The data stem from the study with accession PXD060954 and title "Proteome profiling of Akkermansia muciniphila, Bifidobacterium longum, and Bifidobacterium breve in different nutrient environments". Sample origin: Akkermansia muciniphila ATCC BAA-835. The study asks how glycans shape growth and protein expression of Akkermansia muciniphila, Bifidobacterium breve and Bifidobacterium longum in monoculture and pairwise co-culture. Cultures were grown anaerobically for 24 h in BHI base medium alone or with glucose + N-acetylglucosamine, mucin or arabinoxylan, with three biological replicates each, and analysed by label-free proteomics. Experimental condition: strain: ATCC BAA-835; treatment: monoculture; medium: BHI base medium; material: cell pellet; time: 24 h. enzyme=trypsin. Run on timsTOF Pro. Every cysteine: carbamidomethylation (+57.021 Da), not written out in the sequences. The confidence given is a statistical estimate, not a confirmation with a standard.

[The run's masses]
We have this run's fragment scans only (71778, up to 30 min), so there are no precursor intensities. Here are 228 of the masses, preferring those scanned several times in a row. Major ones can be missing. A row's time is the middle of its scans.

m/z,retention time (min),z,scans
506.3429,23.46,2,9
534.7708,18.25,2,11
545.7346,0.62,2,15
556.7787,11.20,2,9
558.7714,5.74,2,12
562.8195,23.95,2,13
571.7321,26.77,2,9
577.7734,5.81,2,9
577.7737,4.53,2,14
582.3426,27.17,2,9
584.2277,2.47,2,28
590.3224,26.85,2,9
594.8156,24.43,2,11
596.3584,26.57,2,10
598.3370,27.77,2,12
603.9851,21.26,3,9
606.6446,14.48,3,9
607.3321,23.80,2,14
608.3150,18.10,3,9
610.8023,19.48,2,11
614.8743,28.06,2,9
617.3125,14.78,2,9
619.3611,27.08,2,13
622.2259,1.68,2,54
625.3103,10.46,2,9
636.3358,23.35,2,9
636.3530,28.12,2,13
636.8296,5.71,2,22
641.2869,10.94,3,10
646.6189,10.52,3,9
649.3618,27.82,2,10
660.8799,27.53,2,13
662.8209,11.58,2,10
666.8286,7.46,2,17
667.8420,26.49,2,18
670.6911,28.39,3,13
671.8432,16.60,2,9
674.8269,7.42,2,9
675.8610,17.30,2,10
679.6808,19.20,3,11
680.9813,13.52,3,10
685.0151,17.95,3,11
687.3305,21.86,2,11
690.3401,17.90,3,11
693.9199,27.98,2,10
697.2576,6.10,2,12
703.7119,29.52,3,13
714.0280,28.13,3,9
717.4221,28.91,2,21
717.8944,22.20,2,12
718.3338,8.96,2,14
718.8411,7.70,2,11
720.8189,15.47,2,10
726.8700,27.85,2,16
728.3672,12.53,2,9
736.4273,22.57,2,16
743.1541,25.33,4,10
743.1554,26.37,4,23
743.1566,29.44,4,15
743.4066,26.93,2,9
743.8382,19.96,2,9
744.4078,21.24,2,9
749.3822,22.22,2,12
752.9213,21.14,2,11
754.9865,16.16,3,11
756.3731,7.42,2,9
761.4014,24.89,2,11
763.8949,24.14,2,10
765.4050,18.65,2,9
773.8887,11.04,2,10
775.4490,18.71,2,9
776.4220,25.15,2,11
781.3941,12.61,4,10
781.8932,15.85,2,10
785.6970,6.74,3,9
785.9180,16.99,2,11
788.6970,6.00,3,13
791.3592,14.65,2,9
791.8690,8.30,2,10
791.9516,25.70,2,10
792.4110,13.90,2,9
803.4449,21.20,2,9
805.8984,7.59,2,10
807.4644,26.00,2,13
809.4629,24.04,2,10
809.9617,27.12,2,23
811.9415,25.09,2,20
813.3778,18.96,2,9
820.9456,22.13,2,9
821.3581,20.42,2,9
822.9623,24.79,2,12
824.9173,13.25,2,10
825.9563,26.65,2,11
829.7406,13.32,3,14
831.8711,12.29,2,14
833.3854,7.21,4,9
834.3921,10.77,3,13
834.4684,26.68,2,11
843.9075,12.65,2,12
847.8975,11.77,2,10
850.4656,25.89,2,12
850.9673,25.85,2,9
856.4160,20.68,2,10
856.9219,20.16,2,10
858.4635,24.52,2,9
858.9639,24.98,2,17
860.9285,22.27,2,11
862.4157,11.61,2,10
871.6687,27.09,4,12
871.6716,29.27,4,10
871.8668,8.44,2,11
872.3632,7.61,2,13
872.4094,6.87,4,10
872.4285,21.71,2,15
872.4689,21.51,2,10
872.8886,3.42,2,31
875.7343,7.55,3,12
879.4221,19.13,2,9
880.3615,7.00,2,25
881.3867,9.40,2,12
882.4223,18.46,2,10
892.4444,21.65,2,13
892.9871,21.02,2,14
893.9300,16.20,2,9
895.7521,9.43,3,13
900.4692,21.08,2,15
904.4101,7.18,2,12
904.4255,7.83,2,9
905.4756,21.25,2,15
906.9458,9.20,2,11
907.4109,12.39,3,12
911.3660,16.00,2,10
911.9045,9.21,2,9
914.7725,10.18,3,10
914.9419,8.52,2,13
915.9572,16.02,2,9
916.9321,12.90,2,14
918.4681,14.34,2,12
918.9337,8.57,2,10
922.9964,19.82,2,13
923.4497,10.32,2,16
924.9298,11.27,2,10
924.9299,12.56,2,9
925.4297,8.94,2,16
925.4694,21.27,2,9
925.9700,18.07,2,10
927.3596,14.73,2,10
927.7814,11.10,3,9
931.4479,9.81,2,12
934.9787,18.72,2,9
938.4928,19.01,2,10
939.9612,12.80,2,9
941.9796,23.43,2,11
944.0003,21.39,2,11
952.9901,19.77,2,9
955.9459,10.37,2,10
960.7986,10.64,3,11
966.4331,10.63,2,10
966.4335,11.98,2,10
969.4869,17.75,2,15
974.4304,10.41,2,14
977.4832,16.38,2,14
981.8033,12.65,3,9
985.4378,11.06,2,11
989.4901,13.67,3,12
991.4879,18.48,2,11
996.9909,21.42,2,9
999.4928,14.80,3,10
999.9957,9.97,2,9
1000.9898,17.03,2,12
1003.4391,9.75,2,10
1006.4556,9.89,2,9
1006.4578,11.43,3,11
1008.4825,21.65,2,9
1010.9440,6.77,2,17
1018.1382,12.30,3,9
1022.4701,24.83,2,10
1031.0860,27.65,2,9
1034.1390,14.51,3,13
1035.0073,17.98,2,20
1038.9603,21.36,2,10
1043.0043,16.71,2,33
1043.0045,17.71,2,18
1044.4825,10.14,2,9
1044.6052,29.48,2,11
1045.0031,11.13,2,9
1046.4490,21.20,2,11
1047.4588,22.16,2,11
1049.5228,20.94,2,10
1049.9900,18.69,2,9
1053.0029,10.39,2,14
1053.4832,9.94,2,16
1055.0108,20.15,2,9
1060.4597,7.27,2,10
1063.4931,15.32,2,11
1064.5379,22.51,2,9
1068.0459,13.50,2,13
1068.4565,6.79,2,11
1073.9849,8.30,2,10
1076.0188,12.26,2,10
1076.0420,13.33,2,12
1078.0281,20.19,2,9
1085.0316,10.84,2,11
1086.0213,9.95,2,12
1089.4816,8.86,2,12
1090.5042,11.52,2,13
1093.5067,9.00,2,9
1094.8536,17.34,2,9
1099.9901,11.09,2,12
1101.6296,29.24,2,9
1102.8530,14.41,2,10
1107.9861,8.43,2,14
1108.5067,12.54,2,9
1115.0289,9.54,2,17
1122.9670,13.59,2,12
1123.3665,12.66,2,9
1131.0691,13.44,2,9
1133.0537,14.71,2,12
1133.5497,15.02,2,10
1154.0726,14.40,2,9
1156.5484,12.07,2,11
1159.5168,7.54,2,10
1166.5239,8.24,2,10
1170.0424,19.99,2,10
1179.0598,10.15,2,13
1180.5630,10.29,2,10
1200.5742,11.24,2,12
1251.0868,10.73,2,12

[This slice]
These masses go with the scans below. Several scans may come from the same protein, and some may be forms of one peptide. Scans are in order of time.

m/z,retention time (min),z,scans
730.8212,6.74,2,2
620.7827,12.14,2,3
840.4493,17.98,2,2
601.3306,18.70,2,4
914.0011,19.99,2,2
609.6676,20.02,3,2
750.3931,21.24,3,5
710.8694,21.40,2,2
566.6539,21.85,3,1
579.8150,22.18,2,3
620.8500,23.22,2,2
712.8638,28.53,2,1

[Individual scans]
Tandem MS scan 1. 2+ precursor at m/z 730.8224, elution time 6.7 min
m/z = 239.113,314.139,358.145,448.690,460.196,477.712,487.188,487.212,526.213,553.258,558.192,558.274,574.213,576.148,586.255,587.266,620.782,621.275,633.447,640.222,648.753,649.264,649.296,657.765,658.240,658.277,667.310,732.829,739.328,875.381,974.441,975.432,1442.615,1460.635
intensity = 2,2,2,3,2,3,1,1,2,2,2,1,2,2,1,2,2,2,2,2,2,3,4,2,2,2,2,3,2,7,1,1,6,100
Fragment annotation: 875.38 -> y7, 974.44 -> y8, 620.78 -> y10(2+), 649.30 -> y11(2+), 358.15 -> b3, 487.19 -> b4, 586.26 -> b5, 657.77 -> b11(2+), 648.75 -> b11-18(2+), 1460.64 -> precursor
Candidates:
#1 YGHEVHCVCTAK, 90%
Protein: Phosphopantothenoylcysteine decarboxylase (Amuc_0463, B2UNI9)

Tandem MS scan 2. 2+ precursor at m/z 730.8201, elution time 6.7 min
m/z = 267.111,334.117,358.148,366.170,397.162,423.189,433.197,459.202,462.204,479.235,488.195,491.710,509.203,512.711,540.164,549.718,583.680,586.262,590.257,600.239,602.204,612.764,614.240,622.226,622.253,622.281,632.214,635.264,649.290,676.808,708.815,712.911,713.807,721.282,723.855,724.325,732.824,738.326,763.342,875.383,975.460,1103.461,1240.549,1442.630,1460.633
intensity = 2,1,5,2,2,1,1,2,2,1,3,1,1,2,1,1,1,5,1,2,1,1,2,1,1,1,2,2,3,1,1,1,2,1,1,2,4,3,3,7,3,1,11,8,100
The same precursor as scan 1 and at about the same time. Shared peaks include scan 1's b3, b5, y7 and y11(2+).
Fragment annotation: 479.24 -> y4, 738.33 -> y6, 875.38 -> y7, 1240.55 -> y10, 649.29 -> y11(2+), 358.15 -> b3, 586.26 -> b5, 491.71 -> b8(2+), 622.25 -> b10(2+), 462.20 -> y4-17, 1460.63 -> precursor
Candidates:
#1 YGHEVHCVCTAK, 99%
Protein: Phosphopantothenoylcysteine decarboxylase (Amuc_0463, B2UNI9)

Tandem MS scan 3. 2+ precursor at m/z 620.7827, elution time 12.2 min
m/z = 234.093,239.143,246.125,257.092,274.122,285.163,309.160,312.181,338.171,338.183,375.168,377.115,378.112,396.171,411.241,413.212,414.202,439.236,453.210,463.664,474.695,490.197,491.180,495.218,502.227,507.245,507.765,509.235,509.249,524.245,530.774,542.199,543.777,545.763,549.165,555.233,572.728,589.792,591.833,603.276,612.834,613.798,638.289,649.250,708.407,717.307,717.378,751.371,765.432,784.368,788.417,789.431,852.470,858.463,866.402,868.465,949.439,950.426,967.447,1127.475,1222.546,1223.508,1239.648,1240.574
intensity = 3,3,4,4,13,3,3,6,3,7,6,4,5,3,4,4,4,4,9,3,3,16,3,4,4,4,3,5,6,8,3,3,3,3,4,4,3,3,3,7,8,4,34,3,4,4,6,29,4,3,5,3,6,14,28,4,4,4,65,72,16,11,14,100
Fragment annotation: 338.18 -> y2, 453.21 -> y3, 524.25 -> y4, 638.29 -> y5, 751.37 -> y6, 866.40 -> y7, 967.45 -> y8, 1127.48 -> y9, 274.12 -> b2, 375.17 -> b3, 490.20 -> b4, 603.28 -> b5, 949.44 -> y8-18, 950.43 -> y8-17, 555.23 -> y9-18(2+), 246.13 -> a2, 377.12 -> int CTD
Candidates:
#1 ICTDINADYR, 99%
Protein: DUF58 domain-containing protein (Amuc_2120, B2UPQ1)

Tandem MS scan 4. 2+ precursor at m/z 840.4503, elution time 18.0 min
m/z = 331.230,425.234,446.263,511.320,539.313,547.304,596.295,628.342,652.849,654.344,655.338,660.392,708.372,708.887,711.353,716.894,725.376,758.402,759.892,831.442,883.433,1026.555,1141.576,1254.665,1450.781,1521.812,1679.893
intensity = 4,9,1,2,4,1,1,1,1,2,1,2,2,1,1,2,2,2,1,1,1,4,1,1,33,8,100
Fragment annotation: 331.23 -> y3, 446.26 -> y4, 547.30 -> y5, 660.39 -> y6, 1026.56 -> y10, 1141.58 -> y11, 1254.67 -> y12, 1450.78 -> y14, 1521.81 -> y15, 539.31 -> b6, 654.34 -> b7, 725.38 -> b8, 883.43 -> b10, 716.89 -> y14-18(2+), 758.40 -> b16-18(2+), 511.32 -> a6, 831.44 -> precursor-18(2+), 1679.89 -> precursor, 425.23 -> int PVLD
Candidates:
#1 TGAPVLDAGTHLTDALK, 99%
Protein: Chloride channel core (Amuc_0367, B2UN00)

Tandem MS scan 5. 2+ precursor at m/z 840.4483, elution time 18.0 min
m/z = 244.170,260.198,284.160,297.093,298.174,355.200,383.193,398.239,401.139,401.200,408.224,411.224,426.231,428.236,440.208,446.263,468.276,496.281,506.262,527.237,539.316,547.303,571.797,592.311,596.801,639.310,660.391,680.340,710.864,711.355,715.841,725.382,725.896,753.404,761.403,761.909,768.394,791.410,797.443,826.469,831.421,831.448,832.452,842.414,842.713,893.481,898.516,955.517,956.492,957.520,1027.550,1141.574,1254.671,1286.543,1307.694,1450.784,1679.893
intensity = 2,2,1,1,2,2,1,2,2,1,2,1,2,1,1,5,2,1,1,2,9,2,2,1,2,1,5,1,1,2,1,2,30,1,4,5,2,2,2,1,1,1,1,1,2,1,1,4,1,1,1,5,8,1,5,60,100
The same precursor as scan 4 and at about the same time. The peaks in common include that scan's b6, b8, y4, y5, y6, y11, y12 and y14.
Fragment annotation: 260.20 -> y2, 446.26 -> y4, 547.30 -> y5, 660.39 -> y6, 797.44 -> y7, 898.52 -> y8, 955.52 -> y9, 1141.57 -> y11, 1254.67 -> y12, 1450.78 -> y14, 725.90 -> y14(2+), 761.40 -> y15(2+), 426.23 -> b5, 539.32 -> b6, 725.38 -> b8, 710.86 -> b15(2+), 408.22 -> b5-18, 398.24 -> a5, 831.45 -> precursor-18(2+), 1679.89 -> precursor, 401.20 -> int LTDA, 761.91 -> y15(2+) M+1
Candidates:
#1 TGAPVLDAGTHLTDALK, 99%
Protein: Chloride channel core (Amuc_0367, B2UN00)

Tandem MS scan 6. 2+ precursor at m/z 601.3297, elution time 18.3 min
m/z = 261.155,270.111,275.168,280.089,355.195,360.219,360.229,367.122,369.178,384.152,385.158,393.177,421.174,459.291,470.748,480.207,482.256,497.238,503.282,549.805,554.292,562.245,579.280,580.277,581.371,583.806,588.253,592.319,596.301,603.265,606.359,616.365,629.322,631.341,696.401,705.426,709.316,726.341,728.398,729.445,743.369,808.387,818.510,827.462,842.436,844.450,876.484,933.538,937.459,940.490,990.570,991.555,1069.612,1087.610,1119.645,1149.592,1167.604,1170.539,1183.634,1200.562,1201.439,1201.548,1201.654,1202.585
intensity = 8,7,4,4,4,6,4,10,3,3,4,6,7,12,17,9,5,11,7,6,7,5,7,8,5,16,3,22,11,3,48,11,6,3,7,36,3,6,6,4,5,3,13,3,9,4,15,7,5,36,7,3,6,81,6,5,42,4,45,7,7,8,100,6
Fragment annotation: 261.16 -> y2, 459.29 -> y4, 606.36 -> y5, 705.43 -> y6, 818.51 -> y7, 933.54 -> y8, 1087.61 -> y10, 384.15 -> b4, 497.24 -> b5, 596.30 -> b6, 743.37 -> b7, 842.44 -> b8, 1069.61 -> y10-18, 367.12 -> b4-17, 480.21 -> b5-17, 579.28 -> b6-17, 726.34 -> b7-17, 592.32 -> precursor-18(2+), 1201.65 -> precursor, 360.23 -> int LVF, 482.26 -> int PGDLV
Candidates:
#1 NPGDLVFVVNK, 99%
Protein: Chloride channel core (Amuc_0367, B2UN00)

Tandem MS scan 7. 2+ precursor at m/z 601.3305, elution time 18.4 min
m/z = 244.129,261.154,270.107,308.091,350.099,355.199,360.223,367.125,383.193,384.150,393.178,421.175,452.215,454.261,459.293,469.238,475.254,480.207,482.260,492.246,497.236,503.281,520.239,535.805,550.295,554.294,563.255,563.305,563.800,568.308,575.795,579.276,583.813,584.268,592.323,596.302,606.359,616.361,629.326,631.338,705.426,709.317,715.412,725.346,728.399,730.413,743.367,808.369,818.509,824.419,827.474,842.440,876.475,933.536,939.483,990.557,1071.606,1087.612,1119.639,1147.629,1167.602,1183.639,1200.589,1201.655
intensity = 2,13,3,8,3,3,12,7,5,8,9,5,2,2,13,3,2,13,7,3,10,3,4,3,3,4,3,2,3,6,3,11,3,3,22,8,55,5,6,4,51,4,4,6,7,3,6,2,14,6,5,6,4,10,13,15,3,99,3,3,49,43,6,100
Same precursor as scan 6 and at about the same time. Recurring here: scan 6's b8, y2, y4, y5, y6, y7, y8 and y10.
Fragment annotation: 261.15 -> y2, 360.22 -> y3, 459.29 -> y4, 606.36 -> y5, 705.43 -> y6, 818.51 -> y7, 933.54 -> y8, 990.56 -> y9, 1087.61 -> y10, 384.15 -> b4, 497.24 -> b5, 596.30 -> b6, 743.37 -> b7, 842.44 -> b8, 244.13 -> y2-17, 367.13 -> b4-17, 480.21 -> b5-17, 579.28 -> b6-17, 824.42 -> b8-18, 469.24 -> a5, 568.31 -> a6, 592.32 -> precursor-18(2+), 1201.66 -> precursor, 270.11 -> int PGD, 383.19 -> int PGDL, 475.25 -> int DLVF, 482.26 -> int PGDLV, 629.33 -> int PGDLVF
Candidates:
#1 NPGDLVFVVNK, 99%
Protein: Chloride channel core (Amuc_0367, B2UN00)

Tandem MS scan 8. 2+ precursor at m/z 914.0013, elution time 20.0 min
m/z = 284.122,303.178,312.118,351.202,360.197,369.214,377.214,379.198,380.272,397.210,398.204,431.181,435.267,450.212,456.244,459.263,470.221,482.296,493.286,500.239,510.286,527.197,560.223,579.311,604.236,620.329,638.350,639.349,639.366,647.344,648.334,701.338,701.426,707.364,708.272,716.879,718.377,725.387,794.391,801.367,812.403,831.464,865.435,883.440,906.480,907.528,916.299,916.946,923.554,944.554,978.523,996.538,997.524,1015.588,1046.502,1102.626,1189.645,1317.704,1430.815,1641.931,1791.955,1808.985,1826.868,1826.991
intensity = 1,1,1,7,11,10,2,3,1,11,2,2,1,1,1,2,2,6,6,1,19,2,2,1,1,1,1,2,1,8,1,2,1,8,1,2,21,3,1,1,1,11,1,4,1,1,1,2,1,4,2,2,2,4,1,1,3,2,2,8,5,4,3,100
Fragment annotation: 303.18 -> y2, 360.20 -> y3, 459.26 -> y4, 647.34 -> y6, 718.38 -> y7, 831.46 -> y8, 944.55 -> y9, 1015.59 -> y10, 1102.63 -> y11, 1189.65 -> y12, 1317.70 -> y13, 1430.82 -> y14, 284.12 -> b3, 397.21 -> b4, 510.29 -> b5, 638.35 -> b6, 725.39 -> b7, 812.40 -> b8, 883.44 -> b9, 996.54 -> b10, 379.20 -> b4-18, 620.33 -> b6-18, 707.36 -> b7-18, 794.39 -> b8-18, 865.44 -> b9-18, 978.52 -> b10-18, 369.21 -> a4, 482.30 -> a5, 1826.99 -> precursor
Candidates:
#1 EGPIIQSSALIASTVGQR, 99%
Protein: Chloride channel core (Amuc_0367, B2UN00)

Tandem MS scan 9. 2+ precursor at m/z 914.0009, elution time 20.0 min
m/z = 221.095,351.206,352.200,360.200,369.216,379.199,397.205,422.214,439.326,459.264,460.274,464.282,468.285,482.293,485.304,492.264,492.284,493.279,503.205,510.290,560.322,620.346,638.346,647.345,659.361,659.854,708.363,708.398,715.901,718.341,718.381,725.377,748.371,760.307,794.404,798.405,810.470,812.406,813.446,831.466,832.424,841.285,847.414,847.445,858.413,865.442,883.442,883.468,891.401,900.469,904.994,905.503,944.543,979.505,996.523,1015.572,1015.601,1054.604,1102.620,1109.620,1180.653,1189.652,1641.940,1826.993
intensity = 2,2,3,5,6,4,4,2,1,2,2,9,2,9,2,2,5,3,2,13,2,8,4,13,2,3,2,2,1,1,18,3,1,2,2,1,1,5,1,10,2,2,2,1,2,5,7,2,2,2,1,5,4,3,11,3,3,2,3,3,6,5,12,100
Same precursor as scan 8 and at about the same time. The peaks in common include that scan's y4, y6, y7, y8, y9, y10, y11 and y12.
Fragment annotation: 360.20 -> y3, 459.26 -> y4, 560.32 -> y5, 647.35 -> y6, 718.38 -> y7, 831.47 -> y8, 944.54 -> y9, 1015.60 -> y10, 1102.62 -> y11, 1189.65 -> y12, 659.36 -> y13(2+), 715.90 -> y14(2+), 397.21 -> b4, 510.29 -> b5, 638.35 -> b6, 725.38 -> b7, 812.41 -> b8, 883.44 -> b9, 996.52 -> b10, 1109.62 -> b11, 1180.65 -> b12, 813.45 -> y8-18, 379.20 -> b4-18, 492.28 -> b5-18, 620.35 -> b6-18, 708.36 -> b7-17, 794.40 -> b8-18, 865.44 -> b9-18, 979.51 -> b10-17, 482.29 -> a5, 904.99 -> precursor-18(2+), 905.50 -> precursor-17(2+), 1826.99 -> precursor
Candidates:
#1 EGPIIQSSALIASTVGQR, 99%
Protein: Chloride channel core (Amuc_0367, B2UN00)

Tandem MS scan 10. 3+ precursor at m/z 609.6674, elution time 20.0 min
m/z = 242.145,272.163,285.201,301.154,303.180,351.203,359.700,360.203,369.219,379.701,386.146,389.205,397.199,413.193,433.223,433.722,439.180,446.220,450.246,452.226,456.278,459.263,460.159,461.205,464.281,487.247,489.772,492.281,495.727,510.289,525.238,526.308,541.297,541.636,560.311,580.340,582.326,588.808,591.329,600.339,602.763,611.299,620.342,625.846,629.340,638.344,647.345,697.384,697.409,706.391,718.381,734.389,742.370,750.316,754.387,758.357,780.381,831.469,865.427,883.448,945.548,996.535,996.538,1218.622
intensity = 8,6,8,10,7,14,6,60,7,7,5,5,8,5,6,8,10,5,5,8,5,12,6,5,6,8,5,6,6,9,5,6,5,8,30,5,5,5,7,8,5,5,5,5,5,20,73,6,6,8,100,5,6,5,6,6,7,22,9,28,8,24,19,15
The same neutral mass as scan 9, at another charge and at about the same time. The peaks in common include scan 9's b9, b10, y3, y4, y5, y6, y7 and y8.
Fragment annotation: 303.18 -> y2, 360.20 -> y3, 459.26 -> y4, 560.31 -> y5, 647.35 -> y6, 718.38 -> y7, 359.70 -> y7(2+), 831.47 -> y8, 510.29 -> b5, 638.34 -> b6, 883.45 -> b9, 996.54 -> b10, 629.34 -> y6-18, 492.28 -> b5-18, 620.34 -> b6-18, 865.43 -> b9-18
Candidates:
#1 EGPIIQSSALIASTVGQR, 99%
Protein: Chloride channel core (Amuc_0367, B2UN00)

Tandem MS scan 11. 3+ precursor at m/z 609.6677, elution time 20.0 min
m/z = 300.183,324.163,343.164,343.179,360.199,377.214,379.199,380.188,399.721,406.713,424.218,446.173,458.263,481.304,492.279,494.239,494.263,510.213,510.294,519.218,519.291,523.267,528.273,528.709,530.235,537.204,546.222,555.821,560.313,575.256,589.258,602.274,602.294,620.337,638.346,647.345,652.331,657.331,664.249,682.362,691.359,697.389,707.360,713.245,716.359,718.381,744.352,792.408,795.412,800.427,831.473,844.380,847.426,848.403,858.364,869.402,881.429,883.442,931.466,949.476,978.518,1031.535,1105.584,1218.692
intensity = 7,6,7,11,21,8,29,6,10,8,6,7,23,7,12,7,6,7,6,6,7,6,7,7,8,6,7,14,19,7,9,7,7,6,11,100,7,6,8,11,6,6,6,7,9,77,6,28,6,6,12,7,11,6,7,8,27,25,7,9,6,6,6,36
Same precursor as scan 10 and at about the same time. Recurring here: that scan's b5, b6, b9, y3, y5, y6, y7 and y8.
Fragment annotation: 360.20 -> y3, 560.31 -> y5, 647.35 -> y6, 718.38 -> y7, 831.47 -> y8, 510.29 -> b5, 638.35 -> b6, 883.44 -> b9, 343.18 -> y3-17, 379.20 -> b4-18, 492.28 -> b5-18, 620.34 -> b6-18, 707.36 -> b7-18, 978.52 -> b10-18
Candidates:
#1 EGPIIQSSALIASTVGQR, 90%
Protein: Chloride channel core (Amuc_0367, B2UN00)

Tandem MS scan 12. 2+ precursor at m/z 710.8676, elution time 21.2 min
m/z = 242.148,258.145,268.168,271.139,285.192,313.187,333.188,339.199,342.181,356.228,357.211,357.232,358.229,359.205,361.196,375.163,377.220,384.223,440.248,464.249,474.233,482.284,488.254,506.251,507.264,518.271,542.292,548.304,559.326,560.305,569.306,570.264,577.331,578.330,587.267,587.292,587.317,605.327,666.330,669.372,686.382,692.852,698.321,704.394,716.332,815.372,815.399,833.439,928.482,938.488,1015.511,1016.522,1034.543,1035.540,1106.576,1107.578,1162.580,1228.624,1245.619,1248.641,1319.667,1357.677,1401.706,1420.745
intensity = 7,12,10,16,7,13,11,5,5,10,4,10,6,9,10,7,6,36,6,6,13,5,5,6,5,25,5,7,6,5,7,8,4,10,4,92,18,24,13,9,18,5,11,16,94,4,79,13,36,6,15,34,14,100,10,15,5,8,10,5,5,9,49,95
Fragment annotation: 361.20 -> y2, 587.29 -> y4, 716.33 -> y5, 815.40 -> y6, 928.48 -> y7, 1015.51 -> y8, 1162.58 -> y9, 258.15 -> b3, 605.33 -> b6, 704.39 -> b7, 833.44 -> b8, 1245.62 -> b11, 570.26 -> y4-17, 698.32 -> y5-18, 474.23 -> b5-18, 587.32 -> b6-18, 686.38 -> b7-18, 577.33 -> a6, 578.33 -> a6 M+1, 1016.52 -> y8 M+1
Candidates:
#1 VGTFSLVEPEWR selected as M+1, 99%
Protein: Chloride channel core (Amuc_0367, B2UN00)

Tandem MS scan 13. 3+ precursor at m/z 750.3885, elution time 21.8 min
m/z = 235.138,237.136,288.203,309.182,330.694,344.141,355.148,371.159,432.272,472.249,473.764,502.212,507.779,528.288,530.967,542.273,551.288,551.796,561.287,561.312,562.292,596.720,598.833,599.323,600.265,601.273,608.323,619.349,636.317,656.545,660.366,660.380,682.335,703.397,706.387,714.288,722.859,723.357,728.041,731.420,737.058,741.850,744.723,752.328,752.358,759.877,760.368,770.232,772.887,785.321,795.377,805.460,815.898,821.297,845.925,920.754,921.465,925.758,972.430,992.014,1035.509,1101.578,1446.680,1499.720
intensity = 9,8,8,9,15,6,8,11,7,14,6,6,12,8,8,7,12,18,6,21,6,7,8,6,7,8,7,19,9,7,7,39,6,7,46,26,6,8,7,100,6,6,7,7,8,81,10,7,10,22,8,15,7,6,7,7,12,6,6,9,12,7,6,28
Fragment annotation: 288.20 -> y2, 619.35 -> y5, 706.39 -> y6, 805.46 -> y7, 1035.51 -> y9, 759.88 -> y14(2+), 237.14 -> b2, 561.31 -> b5, 660.38 -> b6, 330.69 -> b6(2+), 731.42 -> b7, 472.25 -> b9(2+), 507.78 -> b10(2+), 1101.58 -> b11, 551.29 -> b11(2+), 722.86 -> b14(2+), 815.90 -> b16(2+), 542.27 -> b11-18(2+), 598.83 -> b12-18(2+), 599.32 -> b12-17(2+), 744.72 -> precursor-17(3+), 371.16 -> int PDAS, 723.36 -> b14(2+) M+1
Candidates:
#1 HVVPQVAPDASLDDVSSLMLR, 99%
Protein: Chloride channel core (Amuc_0367, B2UN00)

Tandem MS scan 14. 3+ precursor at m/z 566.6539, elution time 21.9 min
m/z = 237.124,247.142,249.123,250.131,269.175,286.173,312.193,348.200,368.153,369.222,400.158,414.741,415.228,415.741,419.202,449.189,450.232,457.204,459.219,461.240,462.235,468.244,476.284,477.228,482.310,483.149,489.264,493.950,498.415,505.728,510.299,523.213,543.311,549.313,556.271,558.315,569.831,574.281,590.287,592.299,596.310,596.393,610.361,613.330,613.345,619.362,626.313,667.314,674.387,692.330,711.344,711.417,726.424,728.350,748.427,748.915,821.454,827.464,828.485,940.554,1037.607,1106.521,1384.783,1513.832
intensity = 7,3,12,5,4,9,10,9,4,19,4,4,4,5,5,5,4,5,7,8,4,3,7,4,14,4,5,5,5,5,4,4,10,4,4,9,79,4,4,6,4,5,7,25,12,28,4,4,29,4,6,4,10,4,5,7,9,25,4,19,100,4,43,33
Fragment annotation: 476.28 -> y4, 613.35 -> y5, 726.42 -> y6, 827.46 -> y7, 940.55 -> y8, 1037.61 -> y9, 569.83 -> y10(2+), 619.36 -> y11(2+), 1384.78 -> y12, 1513.83 -> y13, 461.24 -> b4, 596.31 -> y5-17, 510.30 -> y9-18(2+), 610.36 -> y11-18(2+), 748.43 -> y13-18(2+), 748.92 -> y13-17(2+), 286.17 -> a3, 247.14 -> int FV, 312.19 -> int TPL
Candidates:
#1 ALEFVTPLTLHTISR, 99%
Protein: Phosphopantothenoylcysteine decarboxylase (Amuc_0463, B2UNI9)
Probably mixed in: EAQGAIGTVYDLLPPR [z=3] - 369.22 -> y3, 457.20 -> b5, 482.31 -> y4, 728.35 -> b8

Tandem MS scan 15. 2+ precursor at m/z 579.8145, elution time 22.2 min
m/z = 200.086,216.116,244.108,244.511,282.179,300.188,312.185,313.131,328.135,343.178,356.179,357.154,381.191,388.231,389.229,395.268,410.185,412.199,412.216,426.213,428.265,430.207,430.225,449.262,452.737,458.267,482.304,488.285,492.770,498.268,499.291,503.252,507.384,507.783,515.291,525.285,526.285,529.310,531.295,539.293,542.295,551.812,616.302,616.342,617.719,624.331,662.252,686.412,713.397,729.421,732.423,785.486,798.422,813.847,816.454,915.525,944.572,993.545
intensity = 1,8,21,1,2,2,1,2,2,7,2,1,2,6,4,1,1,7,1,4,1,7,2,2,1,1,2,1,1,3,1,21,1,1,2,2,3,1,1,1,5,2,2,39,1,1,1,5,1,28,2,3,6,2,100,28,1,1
Fragment annotation: 388.23 -> y4, 503.25 -> y5, 616.34 -> y6, 729.42 -> y7, 816.45 -> y8, 915.53 -> y9, 458.27 -> y9(2+), 244.11 -> b2, 343.18 -> b3, 430.21 -> b4, 449.26 -> y9-18(2+), 542.30 -> y10-18(2+), 412.20 -> b4-18, 525.29 -> b5-18, 216.12 -> a2
Candidates:
#1 GWVSLLDAAAR, 99%
Protein: Chloride channel core (Amuc_0367, B2UN00)

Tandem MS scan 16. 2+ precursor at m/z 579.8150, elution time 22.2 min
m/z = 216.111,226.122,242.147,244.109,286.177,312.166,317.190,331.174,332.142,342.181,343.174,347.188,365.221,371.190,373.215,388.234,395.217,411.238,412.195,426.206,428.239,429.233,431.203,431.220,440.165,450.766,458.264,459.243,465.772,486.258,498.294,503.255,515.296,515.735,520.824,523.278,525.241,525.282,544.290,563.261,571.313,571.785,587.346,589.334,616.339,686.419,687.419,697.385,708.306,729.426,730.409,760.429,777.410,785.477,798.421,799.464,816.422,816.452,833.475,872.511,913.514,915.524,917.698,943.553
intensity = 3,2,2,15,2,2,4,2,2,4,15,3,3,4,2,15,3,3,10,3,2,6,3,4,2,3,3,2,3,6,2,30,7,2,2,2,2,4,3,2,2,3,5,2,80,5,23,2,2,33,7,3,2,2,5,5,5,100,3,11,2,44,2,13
Same precursor as scan 15 and at about the same time. Recurring here: scan 15's b3, y4, y5, y6, y7, y8, y9 and y9(2+).
Fragment annotation: 317.19 -> y3, 388.23 -> y4, 503.26 -> y5, 616.34 -> y6, 729.43 -> y7, 365.22 -> y7(2+), 816.45 -> y8, 915.52 -> y9, 458.26 -> y9(2+), 244.11 -> b2, 343.17 -> b3, 412.20 -> b4-18, 525.28 -> b5-18, 216.11 -> a2, 371.19 -> int LDAA, 429.23 -> int SLLD
Candidates:
#1 GWVSLLDAAAR, 99%
Protein: Chloride channel core (Amuc_0367, B2UN00)
Probably mixed in: TIASVVVEALR [z=2] - 286.18 -> b3, 587.35 -> y5, 686.42 -> y6, 872.51 -> y8, 943.55 -> y9

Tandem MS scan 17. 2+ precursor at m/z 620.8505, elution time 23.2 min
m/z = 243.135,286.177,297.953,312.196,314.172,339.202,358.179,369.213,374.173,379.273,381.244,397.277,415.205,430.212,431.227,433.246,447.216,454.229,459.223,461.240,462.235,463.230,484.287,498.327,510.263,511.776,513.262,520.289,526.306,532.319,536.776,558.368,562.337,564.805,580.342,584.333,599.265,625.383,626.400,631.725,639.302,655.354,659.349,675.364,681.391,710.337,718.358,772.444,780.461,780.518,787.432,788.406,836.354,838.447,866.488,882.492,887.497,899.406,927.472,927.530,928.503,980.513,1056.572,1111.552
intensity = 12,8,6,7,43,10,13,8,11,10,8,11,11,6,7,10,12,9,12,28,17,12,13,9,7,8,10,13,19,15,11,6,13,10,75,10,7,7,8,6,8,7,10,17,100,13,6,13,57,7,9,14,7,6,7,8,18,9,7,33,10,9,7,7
Against scan 14, the neutral mass is about 457.25 Da lighter. Recurring here: scan 14's b4. Moved by the same mass: that scan's y9 to 580.34 (y5 here), y12 to 927.53 (y8 here), y13 to 1056.57 (y9 here).
Fragment annotation: 580.34 -> y5, 681.39 -> y6, 780.46 -> y7, 927.53 -> y8, 1056.57 -> y9, 314.17 -> b3, 461.24 -> b4, 562.34 -> y5-18, 286.18 -> a3, 433.25 -> a4
Candidates:
#1 ALEFVTPLTLH, 99%
Protein: Phosphopantothenoylcysteine decarboxylase (Amuc_0463, B2UNI9)

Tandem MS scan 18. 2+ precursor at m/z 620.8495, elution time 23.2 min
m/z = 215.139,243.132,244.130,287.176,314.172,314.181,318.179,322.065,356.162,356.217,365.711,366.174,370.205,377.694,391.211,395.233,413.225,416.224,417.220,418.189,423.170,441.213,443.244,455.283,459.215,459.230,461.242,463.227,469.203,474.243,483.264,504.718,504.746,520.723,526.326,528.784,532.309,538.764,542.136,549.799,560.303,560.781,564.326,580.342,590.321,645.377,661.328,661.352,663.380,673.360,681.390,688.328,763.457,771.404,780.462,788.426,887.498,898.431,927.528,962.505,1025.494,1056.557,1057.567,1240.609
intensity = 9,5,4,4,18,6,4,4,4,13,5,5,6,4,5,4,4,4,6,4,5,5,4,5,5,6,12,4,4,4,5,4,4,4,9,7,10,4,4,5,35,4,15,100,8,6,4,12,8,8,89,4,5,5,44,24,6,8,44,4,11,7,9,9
Same precursor as scan 17 and at about the same time. Shared peaks include that scan's b3, b4, y5, y6, y7, y8 and y9.
Fragment annotation: 370.21 -> y3, 580.34 -> y5, 681.39 -> y6, 780.46 -> y7, 927.53 -> y8, 1056.56 -> y9, 528.78 -> y9(2+), 314.17 -> b3, 461.24 -> b4, 560.30 -> b5, 661.35 -> b6, 663.38 -> y6-18, 532.31 -> a5, 215.14 -> int LT, 243.13 -> int LE
Candidates:
#1 ALEFVTPLTLH, 99%
Protein: Phosphopantothenoylcysteine decarboxylase (Amuc_0463, B2UNI9)

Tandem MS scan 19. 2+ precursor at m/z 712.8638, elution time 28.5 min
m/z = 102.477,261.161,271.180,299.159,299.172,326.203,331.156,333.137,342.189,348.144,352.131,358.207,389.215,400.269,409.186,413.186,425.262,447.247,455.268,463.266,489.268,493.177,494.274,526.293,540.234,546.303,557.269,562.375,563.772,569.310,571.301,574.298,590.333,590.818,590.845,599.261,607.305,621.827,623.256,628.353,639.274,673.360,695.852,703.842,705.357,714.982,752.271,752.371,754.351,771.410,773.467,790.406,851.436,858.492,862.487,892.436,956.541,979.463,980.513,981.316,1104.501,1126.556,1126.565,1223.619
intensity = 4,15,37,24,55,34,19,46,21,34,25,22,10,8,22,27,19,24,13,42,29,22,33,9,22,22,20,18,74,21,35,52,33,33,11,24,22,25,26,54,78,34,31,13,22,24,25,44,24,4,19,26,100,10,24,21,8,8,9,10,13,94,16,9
Fragment annotation: 409.19 -> y3, 639.27 -> y5, 752.37 -> y6, 851.44 -> y7, 1126.57 -> y9, 299.17 -> b3, 574.30 -> b5, 673.36 -> b6, 557.27 -> b5-17, 271.18 -> a3, 546.30 -> a5, 493.18 -> int TEMM
Candidates:
#1 NALFQVITEMMK, 90%
Protein: Chloride channel core (Amuc_0367, B2UN00)

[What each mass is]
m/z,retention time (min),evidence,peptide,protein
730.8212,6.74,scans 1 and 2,YGHEVHCVCTAK,Phosphopantothenoylcysteine decarboxylase (B2UNI9)
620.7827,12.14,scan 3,ICTDINADYR,DUF58 domain-containing protein (B2UPQ1)
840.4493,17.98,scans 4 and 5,TGAPVLDAGTHLTDALK,Chloride channel core (B2UN00)
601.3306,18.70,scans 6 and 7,NPGDLVFVVNK,Chloride channel core (B2UN00)
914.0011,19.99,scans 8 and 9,EGPIIQSSALIASTVGQR,Chloride channel core (B2UN00)
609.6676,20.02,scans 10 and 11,EGPIIQSSALIASTVGQR,Chloride channel core (B2UN00)
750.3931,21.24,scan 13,HVVPQVAPDASLDDVSSLMLR,Chloride channel core (B2UN00)
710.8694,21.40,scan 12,VGTFSLVEPEWR selected as M+1,Chloride channel core (B2UN00)
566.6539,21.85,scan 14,ALEFVTPLTLHTISR,Phosphopantothenoylcysteine decarboxylase (B2UNI9)
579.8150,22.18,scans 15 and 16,GWVSLLDAAAR,Chloride channel core (B2UN00)
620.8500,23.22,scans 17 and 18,ALEFVTPLTLH,Phosphopantothenoylcysteine decarboxylase (B2UNI9)
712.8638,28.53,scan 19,NALFQVITEMMK,Chloride channel core (B2UN00)

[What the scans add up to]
- Scans 1, 2, 14, 17 and 18: 3 peptides of Phosphopantothenoylcysteine decarboxylase (Amuc_0463, B2UNI9). These scans cover residues 27-53 of its 179 residues.
- Scans 4, 5, 6, 7, 8, 9, 10, 11, 12, 13, 15, 16 and 19: 7 peptides of Chloride channel core (Amuc_0367, B2UN00). These scans cover residues 72-83, 148-165, 265-275, 464-495, 532-548 and 575-586 of its 595 residues.